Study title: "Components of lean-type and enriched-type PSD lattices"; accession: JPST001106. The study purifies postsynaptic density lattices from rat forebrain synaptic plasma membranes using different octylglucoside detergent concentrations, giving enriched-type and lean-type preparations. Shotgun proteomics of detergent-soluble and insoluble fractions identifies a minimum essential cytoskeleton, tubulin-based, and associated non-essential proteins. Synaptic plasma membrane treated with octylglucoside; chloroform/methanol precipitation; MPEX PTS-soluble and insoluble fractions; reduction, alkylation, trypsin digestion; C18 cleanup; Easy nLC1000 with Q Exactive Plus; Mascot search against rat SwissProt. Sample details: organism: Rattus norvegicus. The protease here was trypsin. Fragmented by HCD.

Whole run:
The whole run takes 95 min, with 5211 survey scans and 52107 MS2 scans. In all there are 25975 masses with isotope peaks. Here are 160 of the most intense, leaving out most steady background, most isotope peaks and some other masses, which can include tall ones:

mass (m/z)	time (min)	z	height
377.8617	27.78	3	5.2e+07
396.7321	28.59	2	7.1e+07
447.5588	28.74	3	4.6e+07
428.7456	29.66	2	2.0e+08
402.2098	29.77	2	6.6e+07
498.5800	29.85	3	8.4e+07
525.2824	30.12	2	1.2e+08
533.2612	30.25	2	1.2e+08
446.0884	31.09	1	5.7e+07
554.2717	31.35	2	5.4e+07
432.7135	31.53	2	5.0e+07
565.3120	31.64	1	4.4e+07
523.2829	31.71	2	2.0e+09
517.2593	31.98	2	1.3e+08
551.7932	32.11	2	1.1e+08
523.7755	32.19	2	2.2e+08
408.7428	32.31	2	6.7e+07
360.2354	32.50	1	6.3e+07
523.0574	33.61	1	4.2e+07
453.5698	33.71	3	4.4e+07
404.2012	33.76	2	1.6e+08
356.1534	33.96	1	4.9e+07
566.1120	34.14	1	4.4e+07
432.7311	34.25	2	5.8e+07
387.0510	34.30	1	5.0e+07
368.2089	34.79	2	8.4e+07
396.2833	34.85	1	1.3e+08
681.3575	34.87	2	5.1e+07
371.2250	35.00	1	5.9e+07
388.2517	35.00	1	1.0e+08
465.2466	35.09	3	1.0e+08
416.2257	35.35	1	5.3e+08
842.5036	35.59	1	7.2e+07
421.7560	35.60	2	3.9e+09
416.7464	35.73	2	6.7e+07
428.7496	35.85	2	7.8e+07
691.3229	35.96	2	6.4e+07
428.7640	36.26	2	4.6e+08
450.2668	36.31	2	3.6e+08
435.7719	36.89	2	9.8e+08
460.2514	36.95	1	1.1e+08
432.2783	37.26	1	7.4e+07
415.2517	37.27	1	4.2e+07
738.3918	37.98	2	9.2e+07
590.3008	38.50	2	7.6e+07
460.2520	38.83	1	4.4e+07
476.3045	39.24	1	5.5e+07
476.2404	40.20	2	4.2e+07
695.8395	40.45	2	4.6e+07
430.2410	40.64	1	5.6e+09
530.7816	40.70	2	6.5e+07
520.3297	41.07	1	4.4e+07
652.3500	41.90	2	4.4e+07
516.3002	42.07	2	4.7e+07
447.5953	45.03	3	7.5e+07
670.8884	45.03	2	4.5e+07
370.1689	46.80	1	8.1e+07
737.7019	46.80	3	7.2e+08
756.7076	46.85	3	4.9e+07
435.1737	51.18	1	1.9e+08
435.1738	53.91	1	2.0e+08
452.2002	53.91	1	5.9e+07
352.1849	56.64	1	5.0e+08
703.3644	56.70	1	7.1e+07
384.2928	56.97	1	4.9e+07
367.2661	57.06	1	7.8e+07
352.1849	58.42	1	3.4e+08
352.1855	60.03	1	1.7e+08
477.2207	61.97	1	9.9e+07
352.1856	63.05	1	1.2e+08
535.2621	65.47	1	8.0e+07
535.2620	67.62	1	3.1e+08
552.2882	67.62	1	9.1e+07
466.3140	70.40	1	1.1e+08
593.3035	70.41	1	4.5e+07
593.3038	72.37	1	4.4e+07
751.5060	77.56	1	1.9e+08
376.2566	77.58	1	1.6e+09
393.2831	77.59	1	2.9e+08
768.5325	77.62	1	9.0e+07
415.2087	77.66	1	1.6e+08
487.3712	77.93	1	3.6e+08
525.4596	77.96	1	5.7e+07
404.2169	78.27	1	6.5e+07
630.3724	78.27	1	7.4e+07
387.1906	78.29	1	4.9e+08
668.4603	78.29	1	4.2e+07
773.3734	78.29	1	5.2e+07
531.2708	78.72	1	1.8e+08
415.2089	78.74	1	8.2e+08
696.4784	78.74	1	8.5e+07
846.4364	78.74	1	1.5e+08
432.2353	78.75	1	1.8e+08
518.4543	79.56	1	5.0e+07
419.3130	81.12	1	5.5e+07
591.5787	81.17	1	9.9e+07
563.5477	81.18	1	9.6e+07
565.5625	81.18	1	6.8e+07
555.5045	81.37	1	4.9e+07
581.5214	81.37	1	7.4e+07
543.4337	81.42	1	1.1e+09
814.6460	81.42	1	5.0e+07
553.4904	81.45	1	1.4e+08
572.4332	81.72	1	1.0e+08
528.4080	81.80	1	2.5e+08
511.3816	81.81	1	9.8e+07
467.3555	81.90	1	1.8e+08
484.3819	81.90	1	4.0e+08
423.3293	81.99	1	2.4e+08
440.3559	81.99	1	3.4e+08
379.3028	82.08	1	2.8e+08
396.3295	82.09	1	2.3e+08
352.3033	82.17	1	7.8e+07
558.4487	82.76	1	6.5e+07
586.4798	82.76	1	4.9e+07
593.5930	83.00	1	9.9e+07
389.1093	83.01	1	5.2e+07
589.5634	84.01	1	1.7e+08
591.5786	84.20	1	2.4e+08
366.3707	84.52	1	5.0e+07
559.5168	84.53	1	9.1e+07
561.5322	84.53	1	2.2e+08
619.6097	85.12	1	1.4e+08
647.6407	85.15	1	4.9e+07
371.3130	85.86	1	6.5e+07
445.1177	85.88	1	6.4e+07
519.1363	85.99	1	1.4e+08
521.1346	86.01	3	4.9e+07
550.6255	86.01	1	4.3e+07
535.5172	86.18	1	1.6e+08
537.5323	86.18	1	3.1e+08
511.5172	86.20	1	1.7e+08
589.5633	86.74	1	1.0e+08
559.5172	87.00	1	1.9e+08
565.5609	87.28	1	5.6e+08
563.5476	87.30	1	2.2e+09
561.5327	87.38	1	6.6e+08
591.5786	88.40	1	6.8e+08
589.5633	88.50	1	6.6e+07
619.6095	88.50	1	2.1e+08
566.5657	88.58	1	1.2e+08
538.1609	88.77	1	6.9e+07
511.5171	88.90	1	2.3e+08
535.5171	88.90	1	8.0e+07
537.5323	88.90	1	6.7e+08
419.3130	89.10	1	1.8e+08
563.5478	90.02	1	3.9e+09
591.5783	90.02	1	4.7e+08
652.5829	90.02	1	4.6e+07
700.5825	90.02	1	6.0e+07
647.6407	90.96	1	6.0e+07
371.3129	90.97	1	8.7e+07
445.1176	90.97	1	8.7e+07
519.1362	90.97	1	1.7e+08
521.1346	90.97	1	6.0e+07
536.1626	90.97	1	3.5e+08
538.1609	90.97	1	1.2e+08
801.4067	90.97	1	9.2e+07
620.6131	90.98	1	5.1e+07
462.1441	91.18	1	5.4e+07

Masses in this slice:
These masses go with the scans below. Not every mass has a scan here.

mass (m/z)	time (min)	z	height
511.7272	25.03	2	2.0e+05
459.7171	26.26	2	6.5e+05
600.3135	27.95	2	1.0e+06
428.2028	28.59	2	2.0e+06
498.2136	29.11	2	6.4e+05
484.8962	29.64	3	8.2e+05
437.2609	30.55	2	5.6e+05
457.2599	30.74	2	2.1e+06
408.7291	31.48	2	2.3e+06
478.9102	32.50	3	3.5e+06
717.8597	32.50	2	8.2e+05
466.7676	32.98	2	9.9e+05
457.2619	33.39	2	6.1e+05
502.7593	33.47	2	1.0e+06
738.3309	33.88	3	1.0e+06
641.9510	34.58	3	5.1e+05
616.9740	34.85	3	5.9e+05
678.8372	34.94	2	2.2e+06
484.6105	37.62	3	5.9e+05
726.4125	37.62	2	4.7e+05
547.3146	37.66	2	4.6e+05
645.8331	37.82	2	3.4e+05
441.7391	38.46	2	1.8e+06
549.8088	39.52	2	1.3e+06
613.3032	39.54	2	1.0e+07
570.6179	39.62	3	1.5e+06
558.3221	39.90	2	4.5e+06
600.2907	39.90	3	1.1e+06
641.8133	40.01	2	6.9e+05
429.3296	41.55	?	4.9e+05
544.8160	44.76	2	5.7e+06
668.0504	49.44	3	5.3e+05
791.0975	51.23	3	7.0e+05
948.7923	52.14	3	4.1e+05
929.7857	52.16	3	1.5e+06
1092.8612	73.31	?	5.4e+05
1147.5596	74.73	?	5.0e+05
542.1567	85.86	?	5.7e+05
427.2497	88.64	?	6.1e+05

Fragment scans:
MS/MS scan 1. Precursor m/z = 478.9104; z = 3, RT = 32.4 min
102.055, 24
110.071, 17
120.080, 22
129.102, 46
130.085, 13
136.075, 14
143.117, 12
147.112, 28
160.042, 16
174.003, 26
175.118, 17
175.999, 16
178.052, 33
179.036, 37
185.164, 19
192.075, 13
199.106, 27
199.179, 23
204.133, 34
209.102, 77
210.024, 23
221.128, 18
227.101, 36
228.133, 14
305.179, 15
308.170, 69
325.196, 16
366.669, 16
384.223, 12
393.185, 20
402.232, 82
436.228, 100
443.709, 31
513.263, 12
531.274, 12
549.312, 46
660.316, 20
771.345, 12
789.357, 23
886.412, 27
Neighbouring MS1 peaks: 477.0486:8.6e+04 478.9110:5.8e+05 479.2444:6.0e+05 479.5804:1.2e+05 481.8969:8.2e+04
Interpreted peaks:
  147.112 y1
  204.133 y2
  305.179 y3
  402.232 y4
  531.274 y5
  660.316 y6
  789.357 y7
  886.412 y8
  443.709 y8++
  209.102 b2
  308.170 b3
  436.228 b4
  549.312 b5
  129.102 y1-H2O
  130.085 y1-NH3
  384.223 y4-H2O
  513.263 y5-H2O
  771.345 y7-H2O
  199.106 internal PT
  227.101 internal PE
  228.133 internal VQ
  102.055 imm. E
  110.071 imm. H
First choice: AHVQIPEEEPTGK
Estimated confidence: 0.99

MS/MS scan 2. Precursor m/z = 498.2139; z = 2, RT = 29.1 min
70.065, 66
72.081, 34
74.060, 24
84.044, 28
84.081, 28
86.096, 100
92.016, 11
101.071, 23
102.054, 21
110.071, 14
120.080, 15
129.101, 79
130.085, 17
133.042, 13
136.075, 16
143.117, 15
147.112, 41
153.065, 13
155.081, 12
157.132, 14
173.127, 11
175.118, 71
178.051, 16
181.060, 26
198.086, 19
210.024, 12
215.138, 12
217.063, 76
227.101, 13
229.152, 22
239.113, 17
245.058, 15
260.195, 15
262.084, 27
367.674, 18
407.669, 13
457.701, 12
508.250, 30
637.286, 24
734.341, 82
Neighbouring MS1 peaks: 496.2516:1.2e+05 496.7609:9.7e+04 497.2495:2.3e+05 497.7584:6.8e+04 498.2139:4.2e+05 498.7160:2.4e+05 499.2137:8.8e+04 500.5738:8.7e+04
Interpreted peaks:
  175.118 y1
  508.250 y4
  637.286 y5
  734.341 y6
  367.674 y6++
  262.084 b2
  198.086 b2-CH4SO
  245.058 b2-NH3
  70.065 imm. P
  84.044 imm. E-H2O
  102.054 imm. E
  120.080 imm. F
First choice: M[Oxidation]NPEFADR
Estimated confidence: 0.99

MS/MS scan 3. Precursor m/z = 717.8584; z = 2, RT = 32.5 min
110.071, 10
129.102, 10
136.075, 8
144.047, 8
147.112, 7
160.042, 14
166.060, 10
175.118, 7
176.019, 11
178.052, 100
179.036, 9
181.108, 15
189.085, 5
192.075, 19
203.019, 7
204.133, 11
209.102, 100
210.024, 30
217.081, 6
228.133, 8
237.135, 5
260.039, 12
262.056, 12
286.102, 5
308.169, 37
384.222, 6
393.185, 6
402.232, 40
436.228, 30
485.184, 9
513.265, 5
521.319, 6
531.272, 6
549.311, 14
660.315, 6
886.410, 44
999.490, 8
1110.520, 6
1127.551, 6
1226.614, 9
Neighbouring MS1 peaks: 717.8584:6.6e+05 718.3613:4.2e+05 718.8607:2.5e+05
The same neutral mass as scan 1, in a different charge state and at about the same time. Shared peaks include scan 1's b4, b5, y1, y2, y4, y5, y6 and y8.
Interpreted peaks:
  147.112 y1
  204.133 y2
  402.232 y4
  531.272 y5
  660.315 y6
  886.410 y8
  999.490 y9
  1127.551 y10
  1226.614 y11
  209.102 b2
  308.169 b3
  436.228 b4
  549.311 b5
  129.102 y1-H2O
  384.222 y4-H2O
  513.265 y5-H2O
  1110.520 y10-NH3
  181.108 a2
  521.319 a5
  228.133 internal VQ
  237.135 internal HV
  485.184 internal PEEE
  110.071 imm. H
First choice: AHVQIPEEEPTGK
Estimated confidence: 0.99

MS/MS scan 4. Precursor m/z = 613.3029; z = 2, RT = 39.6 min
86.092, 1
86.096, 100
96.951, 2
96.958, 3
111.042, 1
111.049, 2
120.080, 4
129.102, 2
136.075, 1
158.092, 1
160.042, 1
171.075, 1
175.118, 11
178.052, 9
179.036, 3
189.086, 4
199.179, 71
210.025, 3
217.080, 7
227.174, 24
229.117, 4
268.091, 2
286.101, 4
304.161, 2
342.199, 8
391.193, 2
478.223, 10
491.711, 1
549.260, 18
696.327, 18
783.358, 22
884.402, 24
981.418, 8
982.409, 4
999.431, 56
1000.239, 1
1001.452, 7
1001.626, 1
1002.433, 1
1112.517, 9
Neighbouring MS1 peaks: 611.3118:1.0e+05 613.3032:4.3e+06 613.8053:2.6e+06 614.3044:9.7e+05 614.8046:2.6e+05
Interpreted peaks:
  175.118 y1
  304.161 y2
  391.193 y3
  478.223 y4
  549.260 y5
  696.327 y6
  783.358 y7
  884.402 y8
  999.431 y9
  1112.517 y10
  227.174 b2
  342.199 b3
  158.092 y1-NH3
  981.418 y9-H2O
  982.409 y9-NH3
  491.711 y9-NH3++
  199.179 a2
  171.075 internal TS-H2O
  189.086 internal TS
  217.080 internal DT
  229.117 internal LD
  86.096 imm. L/I
  120.080 imm. F
First choice: LLDTSFASSER
Estimated confidence: 0.99

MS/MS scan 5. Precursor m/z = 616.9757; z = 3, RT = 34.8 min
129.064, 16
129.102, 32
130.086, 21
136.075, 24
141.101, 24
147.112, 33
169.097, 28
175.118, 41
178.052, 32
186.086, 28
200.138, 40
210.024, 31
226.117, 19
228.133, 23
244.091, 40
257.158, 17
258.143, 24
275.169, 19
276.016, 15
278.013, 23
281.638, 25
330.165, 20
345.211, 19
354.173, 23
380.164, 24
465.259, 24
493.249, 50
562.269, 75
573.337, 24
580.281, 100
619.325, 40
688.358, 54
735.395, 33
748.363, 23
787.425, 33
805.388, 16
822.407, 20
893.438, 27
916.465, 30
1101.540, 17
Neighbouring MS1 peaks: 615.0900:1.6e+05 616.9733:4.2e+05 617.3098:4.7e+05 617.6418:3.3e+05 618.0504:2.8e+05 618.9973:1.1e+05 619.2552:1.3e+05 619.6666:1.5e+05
Interpreted peaks:
  147.112 y1
  275.169 y2
  573.337 y5
  688.358 y6
  787.425 y7
  916.465 y8
  1101.540 y10
  380.164 b5
  493.249 b6
  580.281 b7
  748.363 b9
  805.388 b10
  129.102 y1-H2O
  130.086 y1-NH3
  257.158 y2-H2O
  258.143 y2-NH3
  562.269 b7-H2O
  281.638 b7-H2O++
  330.165 b8-H2O++
  129.064 internal GA
  141.101 internal PA-CO
  169.097 internal PA
  186.086 internal GQ
  200.138 internal NL-CO
  226.117 internal PAG
  228.133 internal NL
  354.173 internal PAGQ
First choice: HGAGGISPAGQEVDANLQK
Estimated confidence: 0.99

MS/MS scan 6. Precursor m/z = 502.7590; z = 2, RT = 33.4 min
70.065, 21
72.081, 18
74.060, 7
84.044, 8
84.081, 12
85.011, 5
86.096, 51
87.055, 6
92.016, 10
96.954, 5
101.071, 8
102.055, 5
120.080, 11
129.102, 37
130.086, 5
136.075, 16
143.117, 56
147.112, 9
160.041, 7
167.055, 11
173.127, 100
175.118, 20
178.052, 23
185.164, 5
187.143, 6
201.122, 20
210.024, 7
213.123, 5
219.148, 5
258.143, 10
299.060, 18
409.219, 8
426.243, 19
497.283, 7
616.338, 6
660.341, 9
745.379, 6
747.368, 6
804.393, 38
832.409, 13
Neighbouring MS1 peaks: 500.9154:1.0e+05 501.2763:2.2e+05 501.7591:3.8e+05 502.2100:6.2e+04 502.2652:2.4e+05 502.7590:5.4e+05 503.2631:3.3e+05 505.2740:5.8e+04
Interpreted peaks:
  175.118 y1
  426.243 y4
  497.283 y5
  660.341 y6
  747.368 y7
  804.393 y8
  201.122 b2
  258.143 b3
  409.219 y4-NH3
  173.127 a2
  70.065 imm. P
  86.096 imm. L/I
  136.075 imm. Y
First choice: SLGSYAPGPR
Estimated confidence: 0.99

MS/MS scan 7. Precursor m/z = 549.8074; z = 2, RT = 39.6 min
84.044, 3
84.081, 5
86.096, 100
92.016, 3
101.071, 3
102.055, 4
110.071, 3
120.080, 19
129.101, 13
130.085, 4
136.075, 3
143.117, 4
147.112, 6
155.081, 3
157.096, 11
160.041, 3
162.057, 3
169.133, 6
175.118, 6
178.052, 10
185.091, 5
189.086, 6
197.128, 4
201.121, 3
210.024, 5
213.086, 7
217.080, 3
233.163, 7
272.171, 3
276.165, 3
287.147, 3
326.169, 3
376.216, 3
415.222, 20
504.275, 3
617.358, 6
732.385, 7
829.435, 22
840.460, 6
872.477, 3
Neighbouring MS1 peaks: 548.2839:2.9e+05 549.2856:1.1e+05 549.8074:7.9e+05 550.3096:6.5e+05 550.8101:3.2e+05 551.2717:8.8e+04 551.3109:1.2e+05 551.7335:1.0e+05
Interpreted peaks:
  147.112 y1
  376.216 y3
  504.275 y4
  617.358 y5
  732.385 y6
  829.435 y7
  415.222 y7++
  157.096 b2
  130.085 y1-NH3
  129.101 a2
  185.091 internal PD-CO
  213.086 internal PD
  326.169 internal IPD
  84.044 imm. Q-NH3
  84.081 imm. K-NH3
  86.096 imm. L/I
  101.071 imm. Q
First choice: VGIPDLQQTK
Estimated confidence: 0.99

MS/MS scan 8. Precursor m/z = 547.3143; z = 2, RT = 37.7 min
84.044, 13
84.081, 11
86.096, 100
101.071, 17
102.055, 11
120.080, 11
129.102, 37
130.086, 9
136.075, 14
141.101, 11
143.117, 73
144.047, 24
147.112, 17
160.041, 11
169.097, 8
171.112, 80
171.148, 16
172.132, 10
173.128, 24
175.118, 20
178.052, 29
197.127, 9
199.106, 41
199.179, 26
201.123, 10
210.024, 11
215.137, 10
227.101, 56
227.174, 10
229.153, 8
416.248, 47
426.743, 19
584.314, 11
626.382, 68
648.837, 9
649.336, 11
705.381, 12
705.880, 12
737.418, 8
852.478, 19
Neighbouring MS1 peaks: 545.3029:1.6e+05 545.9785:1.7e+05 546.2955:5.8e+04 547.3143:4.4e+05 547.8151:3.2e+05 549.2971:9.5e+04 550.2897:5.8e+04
Interpreted peaks:
  147.112 y1
  416.248 y4
  626.382 y6
  852.478 y8
  426.743 y8++
  171.112 b2
  129.102 y1-H2O
  130.086 y1-NH3
  201.123 y2-NH3
  737.418 y7-H2O
  143.117 a2
  141.101 internal AP-CO
  169.097 internal AP
  199.106 internal PT
  227.101 internal PE
  84.044 imm. E-H2O
  84.081 imm. K-NH3
  86.096 imm. L/I
  102.055 imm. E
First choice: GLAPEPLPTAK
Estimated confidence: 0.99

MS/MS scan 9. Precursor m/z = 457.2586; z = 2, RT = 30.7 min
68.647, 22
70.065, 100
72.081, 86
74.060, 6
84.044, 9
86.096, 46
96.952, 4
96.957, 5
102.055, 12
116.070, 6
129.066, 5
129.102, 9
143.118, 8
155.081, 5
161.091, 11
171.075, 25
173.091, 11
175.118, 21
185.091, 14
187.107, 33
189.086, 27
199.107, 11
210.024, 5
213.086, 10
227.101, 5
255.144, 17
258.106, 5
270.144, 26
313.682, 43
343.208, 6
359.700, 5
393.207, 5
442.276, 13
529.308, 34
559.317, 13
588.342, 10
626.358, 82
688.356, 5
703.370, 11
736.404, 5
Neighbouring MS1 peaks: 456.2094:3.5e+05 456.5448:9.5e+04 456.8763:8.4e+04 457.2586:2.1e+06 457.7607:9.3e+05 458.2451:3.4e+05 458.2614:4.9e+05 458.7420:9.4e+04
Interpreted peaks:
  175.118 y1
  343.208 y3
  442.276 y4
  529.308 y5
  626.358 y6
  313.682 y6++
  189.086 b2
  255.144 y2-NH3
  171.075 b2-H2O
  270.144 b3-H2O
  161.091 a2
  185.091 internal PS
  187.107 internal SV
  70.065 imm. P
  72.081 imm. V
  74.060 imm. T
First choice: STVPSVAPR
Estimated confidence: 0.90

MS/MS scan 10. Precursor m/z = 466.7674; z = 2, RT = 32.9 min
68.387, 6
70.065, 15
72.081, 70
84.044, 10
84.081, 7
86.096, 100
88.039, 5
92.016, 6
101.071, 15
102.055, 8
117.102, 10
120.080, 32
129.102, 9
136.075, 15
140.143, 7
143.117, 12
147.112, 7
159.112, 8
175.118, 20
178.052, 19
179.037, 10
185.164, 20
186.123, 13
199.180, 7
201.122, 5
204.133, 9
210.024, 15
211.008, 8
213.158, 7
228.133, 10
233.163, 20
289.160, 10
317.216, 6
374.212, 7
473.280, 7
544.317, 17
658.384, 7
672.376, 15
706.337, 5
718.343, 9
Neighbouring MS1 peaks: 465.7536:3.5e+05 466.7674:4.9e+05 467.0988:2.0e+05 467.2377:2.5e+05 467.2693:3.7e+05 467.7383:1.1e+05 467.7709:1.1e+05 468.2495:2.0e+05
Interpreted peaks:
  175.118 y1
  374.212 y3
  473.280 y4
  544.317 y5
  672.376 y6
  233.163 a2
  72.081 imm. V
  84.044 imm. Q-NH3
  86.096 imm. L/I
  101.071 imm. Q
  120.080 imm. F
First choice: IFQAVAQR
Estimated confidence: 0.99

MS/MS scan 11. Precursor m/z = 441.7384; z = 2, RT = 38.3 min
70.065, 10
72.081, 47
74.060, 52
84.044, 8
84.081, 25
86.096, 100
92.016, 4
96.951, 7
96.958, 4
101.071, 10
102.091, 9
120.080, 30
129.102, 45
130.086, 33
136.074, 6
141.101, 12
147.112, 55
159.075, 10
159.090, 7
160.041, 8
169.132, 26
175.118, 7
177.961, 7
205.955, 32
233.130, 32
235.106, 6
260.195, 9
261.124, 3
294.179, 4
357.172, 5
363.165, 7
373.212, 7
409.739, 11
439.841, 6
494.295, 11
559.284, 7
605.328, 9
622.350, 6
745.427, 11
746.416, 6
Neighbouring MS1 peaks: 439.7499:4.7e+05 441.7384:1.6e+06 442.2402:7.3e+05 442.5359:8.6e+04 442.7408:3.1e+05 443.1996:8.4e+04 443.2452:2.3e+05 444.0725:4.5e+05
Interpreted peaks:
  147.112 y1
  260.195 y2
  494.295 y4
  622.350 y5
  261.124 b2
  129.102 y1-H2O
  130.086 y1-NH3
  605.328 y5-NH3
  559.284 b5-CH4SO
  233.130 a2
  409.739 prec-CH4SO++
  235.106 internal SF
  363.165 internal QSF
  84.044 imm. Q-NH3
  84.081 imm. K-NH3
  86.096 imm. L/I
  101.071 imm. Q
  120.080 imm. F
First choice: M[Oxidation]LQSFIK
Estimated confidence: 0.98

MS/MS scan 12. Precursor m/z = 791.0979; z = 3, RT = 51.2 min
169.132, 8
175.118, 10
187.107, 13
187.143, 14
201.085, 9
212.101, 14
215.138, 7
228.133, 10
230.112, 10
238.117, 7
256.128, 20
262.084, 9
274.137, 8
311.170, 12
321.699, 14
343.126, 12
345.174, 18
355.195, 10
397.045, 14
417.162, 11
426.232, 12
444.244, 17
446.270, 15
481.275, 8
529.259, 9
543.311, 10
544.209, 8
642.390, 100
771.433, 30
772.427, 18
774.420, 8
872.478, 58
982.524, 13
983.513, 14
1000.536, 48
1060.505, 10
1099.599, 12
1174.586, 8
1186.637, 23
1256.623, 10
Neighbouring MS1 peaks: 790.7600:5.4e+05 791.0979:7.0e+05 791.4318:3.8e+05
Interpreted peaks:
  175.118 y1
  446.270 y4
  642.390 y6
  321.699 y6++
  771.433 y7
  872.478 y8
  1000.536 y9
  1099.599 y10
  1186.637 y11
  187.107 b2
  274.137 b3
  444.244 b5
  543.311 b6
  982.524 y9-H2O
  983.513 y9-NH3
  256.128 b3-H2O
  355.195 b4-H2O
  426.232 b5-H2O
  187.143 internal TI-CO
  201.085 internal AE
  212.101 internal QT-H2O
  215.138 internal TI
  228.133 internal VQ
  230.112 internal QT
  345.174 internal SSVA
First choice: VSSVAVQTVAEISVQTEPVGTIR via the M+1 peak
Estimated confidence: 0.99

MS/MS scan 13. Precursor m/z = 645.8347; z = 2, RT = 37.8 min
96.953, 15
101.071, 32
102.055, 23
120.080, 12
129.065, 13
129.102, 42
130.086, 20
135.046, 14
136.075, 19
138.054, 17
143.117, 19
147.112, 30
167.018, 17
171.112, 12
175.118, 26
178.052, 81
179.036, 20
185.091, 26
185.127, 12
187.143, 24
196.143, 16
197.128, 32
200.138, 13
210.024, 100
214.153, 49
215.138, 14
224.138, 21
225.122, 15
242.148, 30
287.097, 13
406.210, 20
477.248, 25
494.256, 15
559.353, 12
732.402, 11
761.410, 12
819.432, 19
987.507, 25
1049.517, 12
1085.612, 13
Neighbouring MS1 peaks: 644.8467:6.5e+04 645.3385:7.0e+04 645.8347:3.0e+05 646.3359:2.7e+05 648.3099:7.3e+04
Interpreted peaks:
  147.112 y1
  406.210 y3
  477.248 y4
  732.402 y7
  819.432 y8
  1049.517 y10
  242.148 b2
  129.102 y1-H2O
  130.086 y1-NH3
  224.138 b2-H2O
  225.122 b2-NH3
  101.071 a1
  214.153 a2
  102.055 imm. E
First choice: QLTESAAIAC[Carbamidomethyl]VK
Estimated confidence: 0.99

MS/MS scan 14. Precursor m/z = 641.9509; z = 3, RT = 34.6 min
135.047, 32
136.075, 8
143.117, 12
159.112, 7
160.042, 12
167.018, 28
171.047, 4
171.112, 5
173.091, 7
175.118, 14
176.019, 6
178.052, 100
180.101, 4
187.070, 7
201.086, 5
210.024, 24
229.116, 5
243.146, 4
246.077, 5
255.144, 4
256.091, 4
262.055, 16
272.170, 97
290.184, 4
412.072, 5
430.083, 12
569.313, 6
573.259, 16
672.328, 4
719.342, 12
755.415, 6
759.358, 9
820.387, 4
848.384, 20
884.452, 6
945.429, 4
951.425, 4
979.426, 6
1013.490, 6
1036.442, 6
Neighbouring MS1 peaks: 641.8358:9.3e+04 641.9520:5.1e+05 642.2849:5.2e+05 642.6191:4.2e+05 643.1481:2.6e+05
Interpreted peaks:
  175.118 y1
  272.170 y2
  573.259 y5
  672.328 y6
  759.358 y7
  945.429 y9
  719.342 b6
  848.384 b7
  979.426 b8
  1036.442 b9
  255.144 y2-NH3
  820.387 a7
  951.425 a8
  136.075 imm. Y
First choice: VRGQYDEMGESVADDPR
Estimated confidence: 0.99

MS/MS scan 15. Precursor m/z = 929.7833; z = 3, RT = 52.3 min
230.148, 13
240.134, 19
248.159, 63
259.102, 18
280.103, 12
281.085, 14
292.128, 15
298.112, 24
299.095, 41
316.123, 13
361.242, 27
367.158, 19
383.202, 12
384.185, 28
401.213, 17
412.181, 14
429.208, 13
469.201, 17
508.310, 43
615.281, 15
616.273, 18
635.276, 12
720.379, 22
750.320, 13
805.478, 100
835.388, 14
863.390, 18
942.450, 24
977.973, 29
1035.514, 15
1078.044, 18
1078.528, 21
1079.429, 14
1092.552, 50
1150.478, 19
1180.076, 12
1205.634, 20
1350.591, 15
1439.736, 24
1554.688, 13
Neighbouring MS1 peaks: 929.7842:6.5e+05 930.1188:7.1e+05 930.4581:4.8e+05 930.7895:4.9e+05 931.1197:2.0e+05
Interpreted peaks:
  248.159 y2
  361.242 y3
  508.310 y4
  805.478 y7
  1092.552 y10
  1205.634 y11
  1439.736 y13
  720.379 y13++
  942.450 y18++
  977.973 y19++
  1180.076 y23++
  259.102 b3
  316.123 b4
  429.208 b5
  230.148 y2-H2O
  298.112 b4-H2O
  299.095 b4-NH3
  412.181 b5-NH3
  469.201 b6-NH3
  615.281 b7-H2O
  616.273 b7-NH3
  401.213 a5
  292.128 internal GFS
  635.276 internal PHIGDD
First choice: GNSGLGFSIAGGTDNPHIGDDPSIFITK
Estimated confidence: 0.90

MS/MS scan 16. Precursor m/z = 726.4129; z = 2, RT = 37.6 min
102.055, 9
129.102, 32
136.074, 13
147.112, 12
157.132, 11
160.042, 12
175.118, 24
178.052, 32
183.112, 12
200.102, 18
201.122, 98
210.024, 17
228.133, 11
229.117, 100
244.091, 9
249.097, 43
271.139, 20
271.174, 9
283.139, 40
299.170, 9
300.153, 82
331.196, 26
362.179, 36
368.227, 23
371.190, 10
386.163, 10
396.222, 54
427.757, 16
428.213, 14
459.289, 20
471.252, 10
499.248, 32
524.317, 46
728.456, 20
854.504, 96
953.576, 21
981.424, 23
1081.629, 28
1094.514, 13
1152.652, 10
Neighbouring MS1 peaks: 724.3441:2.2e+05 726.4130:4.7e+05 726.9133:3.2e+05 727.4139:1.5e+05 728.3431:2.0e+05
Interpreted peaks:
  147.112 y1
  331.196 y3
  459.289 y4
  854.504 y8
  427.757 y8++
  953.576 y9
  1081.629 y11
  229.117 b2
  300.153 b3
  371.190 b4
  428.213 b5
  499.248 b6
  129.102 y1-H2O
  201.122 a2
  471.252 a6
  200.102 internal AAG
  228.133 internal NL
  271.139 internal AAGA
  283.139 internal PAN
  299.170 internal ANL
  396.222 internal PANL
  524.317 internal PANLK
First choice: DLAAGAVPANLKPSK
Estimated confidence: 0.99

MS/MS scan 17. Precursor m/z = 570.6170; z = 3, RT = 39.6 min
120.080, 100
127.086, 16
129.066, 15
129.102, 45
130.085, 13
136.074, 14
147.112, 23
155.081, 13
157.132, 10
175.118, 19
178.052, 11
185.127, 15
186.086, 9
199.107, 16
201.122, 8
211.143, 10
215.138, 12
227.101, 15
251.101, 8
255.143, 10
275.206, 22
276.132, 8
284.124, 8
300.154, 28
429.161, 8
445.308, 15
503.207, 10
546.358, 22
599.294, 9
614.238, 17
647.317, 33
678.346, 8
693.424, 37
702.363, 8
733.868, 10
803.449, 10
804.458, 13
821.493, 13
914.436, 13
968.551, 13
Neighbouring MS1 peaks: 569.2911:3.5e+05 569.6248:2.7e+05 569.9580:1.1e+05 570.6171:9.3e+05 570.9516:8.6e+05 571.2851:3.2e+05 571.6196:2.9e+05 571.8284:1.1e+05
Interpreted peaks:
  147.112 y1
  275.206 y2
  445.308 y4
  546.358 y5
  693.424 y6
  968.551 y8
  678.346 y12++
  129.066 b2
  614.238 b7
  129.102 y1-H2O
  130.085 y1-NH3
  804.458 y7-NH3
  733.868 y13-H2O++
  127.086 internal GP-CO
  155.081 internal GP
  186.086 internal GQ
  199.107 internal PE-CO
  227.101 internal PE
  276.132 internal QF
  284.124 internal GPE
  429.161 internal PESD
  120.080 imm. F
First choice: AGPESDGQFQFTGIKK
Estimated confidence: 0.99

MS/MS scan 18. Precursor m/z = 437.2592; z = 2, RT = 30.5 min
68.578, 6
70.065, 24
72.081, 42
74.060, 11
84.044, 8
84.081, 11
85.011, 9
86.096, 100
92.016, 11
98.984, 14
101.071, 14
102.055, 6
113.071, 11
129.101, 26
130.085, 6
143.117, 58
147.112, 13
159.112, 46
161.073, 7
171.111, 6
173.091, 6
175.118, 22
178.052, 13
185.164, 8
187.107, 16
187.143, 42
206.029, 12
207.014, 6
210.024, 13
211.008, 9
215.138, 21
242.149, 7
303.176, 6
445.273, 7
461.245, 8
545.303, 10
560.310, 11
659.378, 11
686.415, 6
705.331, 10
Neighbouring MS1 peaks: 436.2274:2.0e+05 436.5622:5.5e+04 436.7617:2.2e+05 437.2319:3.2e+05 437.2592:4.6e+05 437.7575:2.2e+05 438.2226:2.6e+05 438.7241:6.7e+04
Interpreted peaks:
  175.118 y1
  461.245 y4
  560.310 y5
  659.378 y6
  215.138 b2
  74.060 a1
  187.143 a2
  173.091 internal TA
  72.081 imm. V
  86.096 imm. L/I
First choice: TLVVTANR
Estimated confidence: 0.95

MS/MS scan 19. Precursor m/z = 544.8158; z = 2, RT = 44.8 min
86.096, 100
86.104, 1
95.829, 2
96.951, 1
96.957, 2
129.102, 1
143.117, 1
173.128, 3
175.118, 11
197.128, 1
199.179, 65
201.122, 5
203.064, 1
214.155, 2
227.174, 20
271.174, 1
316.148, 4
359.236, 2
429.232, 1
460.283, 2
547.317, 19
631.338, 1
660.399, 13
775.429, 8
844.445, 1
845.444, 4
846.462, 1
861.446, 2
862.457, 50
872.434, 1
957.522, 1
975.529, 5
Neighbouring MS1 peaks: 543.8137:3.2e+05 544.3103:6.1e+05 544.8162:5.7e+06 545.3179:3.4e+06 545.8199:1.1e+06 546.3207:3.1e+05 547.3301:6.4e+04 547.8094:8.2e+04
Interpreted peaks:
  175.118 y1
  359.236 y3
  460.283 y4
  547.317 y5
  660.399 y6
  775.429 y7
  862.457 y8
  975.529 y9
  227.174 b2
  429.232 b4
  271.174 y2-NH3
  844.445 y8-H2O
  957.522 y9-H2O
  199.179 a2
  173.128 internal LS-CO
  201.122 internal LS
  203.064 internal SD
  316.148 internal LSD
  86.096 imm. L/I
First choice: LLSDISTALR
Estimated confidence: 0.99

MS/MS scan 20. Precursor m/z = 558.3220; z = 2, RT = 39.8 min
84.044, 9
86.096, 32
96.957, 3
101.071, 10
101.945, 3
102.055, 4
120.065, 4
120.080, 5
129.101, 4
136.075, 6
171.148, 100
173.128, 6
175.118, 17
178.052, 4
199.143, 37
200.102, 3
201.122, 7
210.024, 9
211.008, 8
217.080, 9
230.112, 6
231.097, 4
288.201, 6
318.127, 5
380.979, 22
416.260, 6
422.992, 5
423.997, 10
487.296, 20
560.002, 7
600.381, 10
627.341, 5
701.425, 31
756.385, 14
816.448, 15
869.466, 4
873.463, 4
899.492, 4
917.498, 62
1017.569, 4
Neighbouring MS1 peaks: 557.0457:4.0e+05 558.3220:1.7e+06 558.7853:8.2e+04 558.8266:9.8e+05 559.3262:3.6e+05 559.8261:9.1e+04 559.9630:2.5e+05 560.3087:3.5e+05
Interpreted peaks:
  175.118 y1
  288.201 y2
  416.260 y3
  487.296 y4
  600.381 y5
  701.425 y6
  816.448 y7
  917.498 y8
  199.143 b2
  899.492 y8-H2O
  171.148 a2
  173.128 internal VT-CO
  200.102 internal AQ
  201.122 internal VT
  217.080 internal TD
  318.127 internal TDT
  84.044 imm. Q-NH3
  86.096 imm. L/I
  101.071 imm. Q
First choice: VVTDTLAQIR
Estimated confidence: 0.99

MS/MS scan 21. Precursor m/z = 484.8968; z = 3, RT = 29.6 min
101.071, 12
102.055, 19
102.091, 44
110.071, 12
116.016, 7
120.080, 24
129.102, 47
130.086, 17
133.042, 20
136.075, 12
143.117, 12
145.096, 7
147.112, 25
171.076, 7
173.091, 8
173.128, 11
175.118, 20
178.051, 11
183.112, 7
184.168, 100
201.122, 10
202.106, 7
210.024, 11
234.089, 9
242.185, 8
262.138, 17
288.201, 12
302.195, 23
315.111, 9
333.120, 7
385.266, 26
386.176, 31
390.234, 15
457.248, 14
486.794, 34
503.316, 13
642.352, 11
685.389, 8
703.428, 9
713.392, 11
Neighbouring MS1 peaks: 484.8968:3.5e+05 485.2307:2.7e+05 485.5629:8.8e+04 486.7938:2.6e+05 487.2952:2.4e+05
Interpreted peaks:
  147.112 y1
  262.138 y2
  390.234 y3
  503.316 y4
  703.428 y6
  333.120 b3
  129.102 y1-H2O
  130.086 y1-NH3
  315.111 b3-H2O
  133.042 a1
  234.089 a2
  101.071 imm. Q
  102.055 imm. E
First choice: C[Carbamidomethyl]TAC[Carbamidomethyl]QESIIKDK
Estimated confidence: 0.99

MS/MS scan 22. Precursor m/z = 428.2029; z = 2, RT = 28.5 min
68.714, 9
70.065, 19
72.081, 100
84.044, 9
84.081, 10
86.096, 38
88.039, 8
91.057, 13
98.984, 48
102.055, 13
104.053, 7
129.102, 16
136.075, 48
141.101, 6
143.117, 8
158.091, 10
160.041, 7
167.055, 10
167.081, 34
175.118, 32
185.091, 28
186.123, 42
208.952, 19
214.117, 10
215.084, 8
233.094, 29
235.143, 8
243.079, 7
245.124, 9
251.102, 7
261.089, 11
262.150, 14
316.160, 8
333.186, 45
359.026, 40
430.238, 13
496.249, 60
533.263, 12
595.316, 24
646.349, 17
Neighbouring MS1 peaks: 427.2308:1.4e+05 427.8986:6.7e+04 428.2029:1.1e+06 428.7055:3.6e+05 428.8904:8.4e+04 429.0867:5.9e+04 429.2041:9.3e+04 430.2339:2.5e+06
Interpreted peaks:
  175.118 y1
  262.150 y2
  333.186 y3
  496.249 y4
  595.316 y5
  261.089 b2
  158.091 y1-NH3
  245.124 y2-NH3
  316.160 y3-NH3
  243.079 b2-H2O
  102.055 a1
  233.094 a2
  72.081 imm. V
  84.044 imm. E-H2O
  104.053 imm. M
  136.075 imm. Y
First choice: EMVYASR
Estimated confidence: 0.99

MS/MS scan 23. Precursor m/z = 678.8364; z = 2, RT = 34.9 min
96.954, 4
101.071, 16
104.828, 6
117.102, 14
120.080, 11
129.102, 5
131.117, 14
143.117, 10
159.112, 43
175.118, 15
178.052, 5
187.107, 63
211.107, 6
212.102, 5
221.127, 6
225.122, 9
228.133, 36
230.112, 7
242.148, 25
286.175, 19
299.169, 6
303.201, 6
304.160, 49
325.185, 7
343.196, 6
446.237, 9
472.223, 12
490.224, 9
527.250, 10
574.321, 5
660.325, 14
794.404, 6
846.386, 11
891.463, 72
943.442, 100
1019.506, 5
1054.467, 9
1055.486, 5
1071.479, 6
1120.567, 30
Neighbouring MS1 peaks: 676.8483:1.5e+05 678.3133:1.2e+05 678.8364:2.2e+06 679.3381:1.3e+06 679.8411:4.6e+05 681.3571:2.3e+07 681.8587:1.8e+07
Interpreted peaks:
  175.118 y1
  304.160 y2
  490.224 y4
  660.325 y6
  846.386 y8
  943.442 y9
  472.223 y9++
  187.107 b2
  286.175 b3
  1054.467 y10-NH3
  527.250 y10-H2O++
  159.112 a2
  228.133 internal VQ
  242.148 internal GIA
  325.185 internal VQP
  101.071 imm. Q
First choice: SVVQPGEGIADER
Estimated confidence: 0.99

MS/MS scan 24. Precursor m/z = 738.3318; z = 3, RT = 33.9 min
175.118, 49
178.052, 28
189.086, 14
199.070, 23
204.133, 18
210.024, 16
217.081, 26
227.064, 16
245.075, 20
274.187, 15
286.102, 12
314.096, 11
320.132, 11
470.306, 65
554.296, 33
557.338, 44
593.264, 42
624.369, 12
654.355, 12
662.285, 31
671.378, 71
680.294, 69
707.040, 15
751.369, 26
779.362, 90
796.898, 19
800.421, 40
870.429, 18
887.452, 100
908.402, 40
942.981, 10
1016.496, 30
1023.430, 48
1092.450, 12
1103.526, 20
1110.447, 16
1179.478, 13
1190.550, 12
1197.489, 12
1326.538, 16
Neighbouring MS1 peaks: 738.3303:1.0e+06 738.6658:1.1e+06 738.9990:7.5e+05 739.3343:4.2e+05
Interpreted peaks:
  175.118 y1
  274.187 y2
  470.306 y4
  557.338 y5
  671.378 y6
  800.421 y7
  887.452 y8
  1016.496 y9
  1103.526 y10
  1190.550 y11
  593.264 b5
  680.294 b6
  779.362 b7
  908.402 b8
  1023.430 b9
  1197.489 b11
  1326.538 b12
  654.355 y6-NH3
  870.429 y8-NH3
  662.285 b6-H2O
  1092.450 b10-H2O
  1179.478 b11-H2O
  751.369 a7
  189.086 internal SE-CO
  199.070 internal SE-H2O
  217.081 internal SE
  227.064 internal ED-H2O
  245.075 internal ED
First choice: RASYDSVEDSSESENSPVVR
Estimated confidence: 0.99

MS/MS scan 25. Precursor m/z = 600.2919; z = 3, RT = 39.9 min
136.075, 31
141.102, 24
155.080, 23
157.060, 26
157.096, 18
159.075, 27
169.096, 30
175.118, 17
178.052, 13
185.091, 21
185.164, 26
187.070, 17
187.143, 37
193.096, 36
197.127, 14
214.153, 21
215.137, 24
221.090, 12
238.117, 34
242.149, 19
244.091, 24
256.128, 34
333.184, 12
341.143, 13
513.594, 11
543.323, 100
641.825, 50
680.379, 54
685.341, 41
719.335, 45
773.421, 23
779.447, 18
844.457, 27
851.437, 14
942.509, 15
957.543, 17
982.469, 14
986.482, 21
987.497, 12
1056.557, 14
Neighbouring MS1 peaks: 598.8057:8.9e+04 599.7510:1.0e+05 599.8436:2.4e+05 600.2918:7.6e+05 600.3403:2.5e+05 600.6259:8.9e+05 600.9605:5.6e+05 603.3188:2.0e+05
Interpreted peaks:
  175.118 y1
  333.184 y3
  543.323 y5
  680.379 y6
  779.447 y7
  942.509 y8
  1056.557 y9
  641.825 y11++
  685.341 y12++
  157.060 b2-H2O
  244.091 b3-H2O
  341.143 b4-H2O
  141.102 internal PA-CO
  157.096 internal SP-CO
  159.075 internal AS
  169.096 internal PA
  185.091 internal SP
  187.143 internal LT-CO
  197.127 internal LT-H2O
  215.137 internal LT
  238.117 internal SPA-H2O
  256.128 internal SPA
  136.075 imm. Y
First choice: SSSPASPENYVHPLTGR
Estimated confidence: 0.99

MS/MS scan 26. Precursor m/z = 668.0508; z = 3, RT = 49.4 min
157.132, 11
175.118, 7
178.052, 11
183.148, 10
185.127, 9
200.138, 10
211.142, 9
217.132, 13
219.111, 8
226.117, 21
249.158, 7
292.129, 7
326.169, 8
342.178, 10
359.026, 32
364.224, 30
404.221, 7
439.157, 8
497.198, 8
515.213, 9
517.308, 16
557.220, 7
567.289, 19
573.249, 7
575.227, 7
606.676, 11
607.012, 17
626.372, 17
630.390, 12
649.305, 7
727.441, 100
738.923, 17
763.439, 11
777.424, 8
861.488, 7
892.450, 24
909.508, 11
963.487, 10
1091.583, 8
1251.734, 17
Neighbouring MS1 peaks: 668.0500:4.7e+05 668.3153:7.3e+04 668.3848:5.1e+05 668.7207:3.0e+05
Interpreted peaks:
  175.118 y1
  404.221 y3
  517.308 y4
  630.390 y5
  727.441 y6
  364.224 y6++
  1251.734 y11
  626.372 y11++
  738.923 y13++
  909.508 y16++
  606.676 y16+++
  185.127 b2
  157.132 a2
  183.148 internal PL-CO
  200.138 internal AK
  211.142 internal PL
  226.117 internal PQ
  326.169 internal PLD
  342.178 internal PPF
  567.289 internal PPFPQ
  607.012 y16+++ 13C
First choice: IAPPFPQPLDAKPLLTQR
Estimated confidence: 0.90

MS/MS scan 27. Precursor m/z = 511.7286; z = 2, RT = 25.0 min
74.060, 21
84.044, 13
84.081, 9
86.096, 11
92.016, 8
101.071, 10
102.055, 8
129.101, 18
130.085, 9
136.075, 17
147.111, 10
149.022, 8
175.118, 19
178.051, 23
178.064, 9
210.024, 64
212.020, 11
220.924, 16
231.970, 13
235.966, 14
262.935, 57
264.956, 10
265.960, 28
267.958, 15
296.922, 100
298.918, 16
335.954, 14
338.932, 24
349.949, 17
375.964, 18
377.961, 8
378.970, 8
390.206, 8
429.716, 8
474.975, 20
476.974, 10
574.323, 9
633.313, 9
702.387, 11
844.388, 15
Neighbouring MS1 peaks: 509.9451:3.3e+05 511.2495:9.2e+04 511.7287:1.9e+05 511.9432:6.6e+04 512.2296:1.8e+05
Interpreted peaks:
  175.118 y1
  390.206 y3
  574.323 y5
  702.387 y6
  84.044 imm. Q-NH3
  86.096 imm. L/I
  101.071 imm. Q
First choice: C[Carbamidomethyl]C[Carbamidomethyl]QALSQR
Estimated confidence: 0.90

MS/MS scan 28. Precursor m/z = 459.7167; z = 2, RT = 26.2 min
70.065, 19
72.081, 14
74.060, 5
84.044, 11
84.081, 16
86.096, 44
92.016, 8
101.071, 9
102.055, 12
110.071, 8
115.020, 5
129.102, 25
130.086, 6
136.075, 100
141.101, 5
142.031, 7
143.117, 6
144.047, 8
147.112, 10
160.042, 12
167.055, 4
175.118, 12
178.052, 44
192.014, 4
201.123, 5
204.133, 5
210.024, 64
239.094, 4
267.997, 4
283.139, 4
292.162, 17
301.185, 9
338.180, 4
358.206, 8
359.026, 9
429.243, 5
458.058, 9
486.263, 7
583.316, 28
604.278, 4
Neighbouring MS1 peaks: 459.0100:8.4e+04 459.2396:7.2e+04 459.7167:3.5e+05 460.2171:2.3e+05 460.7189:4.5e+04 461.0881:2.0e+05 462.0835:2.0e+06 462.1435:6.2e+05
Interpreted peaks:
  147.112 y1
  204.133 y2
  301.185 y3
  358.206 y4
  429.243 y5
  486.263 y6
  583.316 y7
  292.162 y7++
  129.102 y1-H2O
  130.086 y1-NH3
  283.139 internal PGAG
  70.065 imm. P
  84.081 imm. K-NH3
  136.075 imm. Y
First choice: DGYPGAGPGK
Estimated confidence: 0.99

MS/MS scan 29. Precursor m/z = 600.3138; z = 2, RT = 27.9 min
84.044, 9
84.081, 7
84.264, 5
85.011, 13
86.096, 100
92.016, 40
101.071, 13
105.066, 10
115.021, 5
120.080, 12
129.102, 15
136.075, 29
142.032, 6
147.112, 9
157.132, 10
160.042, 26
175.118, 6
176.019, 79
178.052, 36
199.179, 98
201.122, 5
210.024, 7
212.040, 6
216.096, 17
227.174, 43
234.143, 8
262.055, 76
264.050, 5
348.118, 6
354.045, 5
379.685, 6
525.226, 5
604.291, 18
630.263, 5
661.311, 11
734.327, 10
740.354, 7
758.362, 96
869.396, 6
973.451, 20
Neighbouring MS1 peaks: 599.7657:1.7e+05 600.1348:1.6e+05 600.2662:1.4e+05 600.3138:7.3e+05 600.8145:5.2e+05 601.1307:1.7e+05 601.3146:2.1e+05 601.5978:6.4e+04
Interpreted peaks:
  147.112 y1
  234.143 y2
  604.291 y6
  661.311 y7
  758.362 y8
  379.685 y8++
  973.451 y10
  227.174 b2
  129.102 y1-H2O
  740.354 y8-H2O
  869.396 y9-NH3
  199.179 a2
  201.122 internal IS
  216.096 internal SQ
  525.226 internal PGPGSE
  84.044 imm. E-H2O
  84.081 imm. K-NH3
  86.096 imm. L/I
  101.071 imm. Q
First choice: IISQPGPGSESK
Estimated confidence: 0.99

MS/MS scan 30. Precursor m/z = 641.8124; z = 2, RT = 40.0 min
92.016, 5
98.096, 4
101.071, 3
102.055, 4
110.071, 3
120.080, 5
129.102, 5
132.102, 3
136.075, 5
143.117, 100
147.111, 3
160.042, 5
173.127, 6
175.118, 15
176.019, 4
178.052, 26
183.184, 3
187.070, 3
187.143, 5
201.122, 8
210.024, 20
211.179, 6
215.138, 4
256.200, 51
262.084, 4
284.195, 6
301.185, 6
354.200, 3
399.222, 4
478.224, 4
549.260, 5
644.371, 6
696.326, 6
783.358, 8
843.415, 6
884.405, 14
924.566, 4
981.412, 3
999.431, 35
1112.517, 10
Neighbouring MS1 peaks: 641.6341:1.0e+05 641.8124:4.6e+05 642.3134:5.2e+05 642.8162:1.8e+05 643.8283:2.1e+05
Compared with scan 4, this peptide measures about 57.02 Da heavier. The peaks in common include that scan's y1, y4, y5, y6, y7, y8, y9 and y10. Moved by the same mass: that scan's b2 to 284.195, b3 to 399.222.
Interpreted peaks:
  175.118 y1
  478.224 y4
  549.260 y5
  696.326 y6
  783.358 y7
  884.405 y8
  999.431 y9
  1112.517 y10
  284.195 b2
  399.222 b3
  981.412 y9-H2O
  143.117 a1
  256.200 a2
  102.055 imm. E
  120.080 imm. F
First choice: [Carbamidomethyl]-LLDTSFASSER
Estimated confidence: 0.85

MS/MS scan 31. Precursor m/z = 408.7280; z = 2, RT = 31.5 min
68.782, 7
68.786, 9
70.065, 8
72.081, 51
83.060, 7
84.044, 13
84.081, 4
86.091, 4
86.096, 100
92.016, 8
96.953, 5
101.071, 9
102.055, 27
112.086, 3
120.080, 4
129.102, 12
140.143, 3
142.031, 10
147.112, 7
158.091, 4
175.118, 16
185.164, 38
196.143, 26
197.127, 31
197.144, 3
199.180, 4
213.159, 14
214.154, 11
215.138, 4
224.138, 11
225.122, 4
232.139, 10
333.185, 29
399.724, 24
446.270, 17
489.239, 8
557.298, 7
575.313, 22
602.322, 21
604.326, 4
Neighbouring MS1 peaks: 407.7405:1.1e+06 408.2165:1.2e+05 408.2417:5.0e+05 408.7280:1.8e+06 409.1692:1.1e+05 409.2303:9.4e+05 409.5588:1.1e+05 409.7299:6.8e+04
Interpreted peaks:
  175.118 y1
  232.139 y2
  333.185 y3
  446.270 y4
  575.313 y5
  158.091 y1-NH3
  557.298 y5-H2O
  224.138 b2-H2O
  225.122 b2-NH3
  101.071 a1
  214.154 a2
  399.724 prec-H2O++
  197.127 internal IT-H2O
  215.138 internal IT
  84.044 imm. E-H2O
  86.096 imm. L/I
  102.055 imm. E
  112.086 imm. R-NH3
First choice: QLEITGR
Estimated confidence: 0.90

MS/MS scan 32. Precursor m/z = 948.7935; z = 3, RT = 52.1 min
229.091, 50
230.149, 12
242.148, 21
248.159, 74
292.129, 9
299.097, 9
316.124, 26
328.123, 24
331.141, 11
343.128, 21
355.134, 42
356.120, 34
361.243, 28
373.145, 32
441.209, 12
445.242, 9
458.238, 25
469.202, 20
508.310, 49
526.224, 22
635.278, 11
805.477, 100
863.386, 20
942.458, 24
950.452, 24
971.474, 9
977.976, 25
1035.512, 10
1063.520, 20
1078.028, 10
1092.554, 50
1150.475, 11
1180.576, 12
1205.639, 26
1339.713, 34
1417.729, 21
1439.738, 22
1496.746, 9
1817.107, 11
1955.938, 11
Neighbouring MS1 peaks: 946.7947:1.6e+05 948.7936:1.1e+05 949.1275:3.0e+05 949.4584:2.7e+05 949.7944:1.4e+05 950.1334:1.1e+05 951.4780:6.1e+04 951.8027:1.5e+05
Interpreted peaks:
  248.159 y2
  361.243 y3
  508.310 y4
  805.477 y7
  1092.554 y10
  1205.639 y11
  1439.738 y13
  942.458 y18++
  977.976 y19++
  1078.028 y21++
  229.091 b2
  316.124 b3
  373.145 b4
  230.149 y2-H2O
  299.097 b3-NH3
  355.134 b4-H2O
  356.120 b4-NH3
  469.202 b5-NH3
  526.224 b6-NH3
  242.148 internal IAG
  292.129 internal GFS
  445.242 internal PSIF
  635.278 internal PHIGDD
First choice: [Carbamidomethyl]-GNSGLGFSIAGGTDNPHIGDDPSIFITK
Estimated confidence: 0.35

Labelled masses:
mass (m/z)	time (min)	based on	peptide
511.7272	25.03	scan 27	C[Carbamidomethyl]C[Carbamidomethyl]QALSQR
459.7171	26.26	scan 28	DGYPGAGPGK
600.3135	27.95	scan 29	IISQPGPGSESK
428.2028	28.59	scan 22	EMVYASR
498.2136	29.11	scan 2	M[Oxidation]NPEFADR
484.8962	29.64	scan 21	C[Carbamidomethyl]TAC[Carbamidomethyl]QESIIKDK
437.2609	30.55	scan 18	TLVVTANR
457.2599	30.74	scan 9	STVPSVAPR
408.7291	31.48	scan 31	QLEITGR
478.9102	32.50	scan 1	AHVQIPEEEPTGK
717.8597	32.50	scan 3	AHVQIPEEEPTGK
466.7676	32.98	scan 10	IFQAVAQR
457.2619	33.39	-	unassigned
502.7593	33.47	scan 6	SLGSYAPGPR
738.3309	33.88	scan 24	RASYDSVEDSSESENSPVVR
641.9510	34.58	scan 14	VRGQYDEMGESVADDPR
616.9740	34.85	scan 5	HGAGGISPAGQEVDANLQK
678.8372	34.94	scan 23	SVVQPGEGIADER
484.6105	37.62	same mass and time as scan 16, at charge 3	DLAAGAVPANLKPSK
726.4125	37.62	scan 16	DLAAGAVPANLKPSK
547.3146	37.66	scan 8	GLAPEPLPTAK
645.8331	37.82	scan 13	QLTESAAIAC[Carbamidomethyl]VK
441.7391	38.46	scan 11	M[Oxidation]LQSFIK
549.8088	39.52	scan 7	VGIPDLQQTK
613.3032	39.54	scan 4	LLDTSFASSER
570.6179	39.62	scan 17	AGPESDGQFQFTGIKK
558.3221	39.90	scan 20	VVTDTLAQIR
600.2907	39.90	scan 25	SSSPASPENYVHPLTGR
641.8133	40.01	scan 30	[Carbamidomethyl]-LLDTSFASSER
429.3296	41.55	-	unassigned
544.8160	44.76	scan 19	LLSDISTALR
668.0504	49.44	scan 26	IAPPFPQPLDAKPLLTQR
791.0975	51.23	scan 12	VSSVAVQTVAEISVQTEPVGTIR via the M+1 peak
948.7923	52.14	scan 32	[Carbamidomethyl]-GNSGLGFSIAGGTDNPHIGDDPSIFITK (only a guess)
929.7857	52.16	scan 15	GNSGLGFSIAGGTDNPHIGDDPSIFITK
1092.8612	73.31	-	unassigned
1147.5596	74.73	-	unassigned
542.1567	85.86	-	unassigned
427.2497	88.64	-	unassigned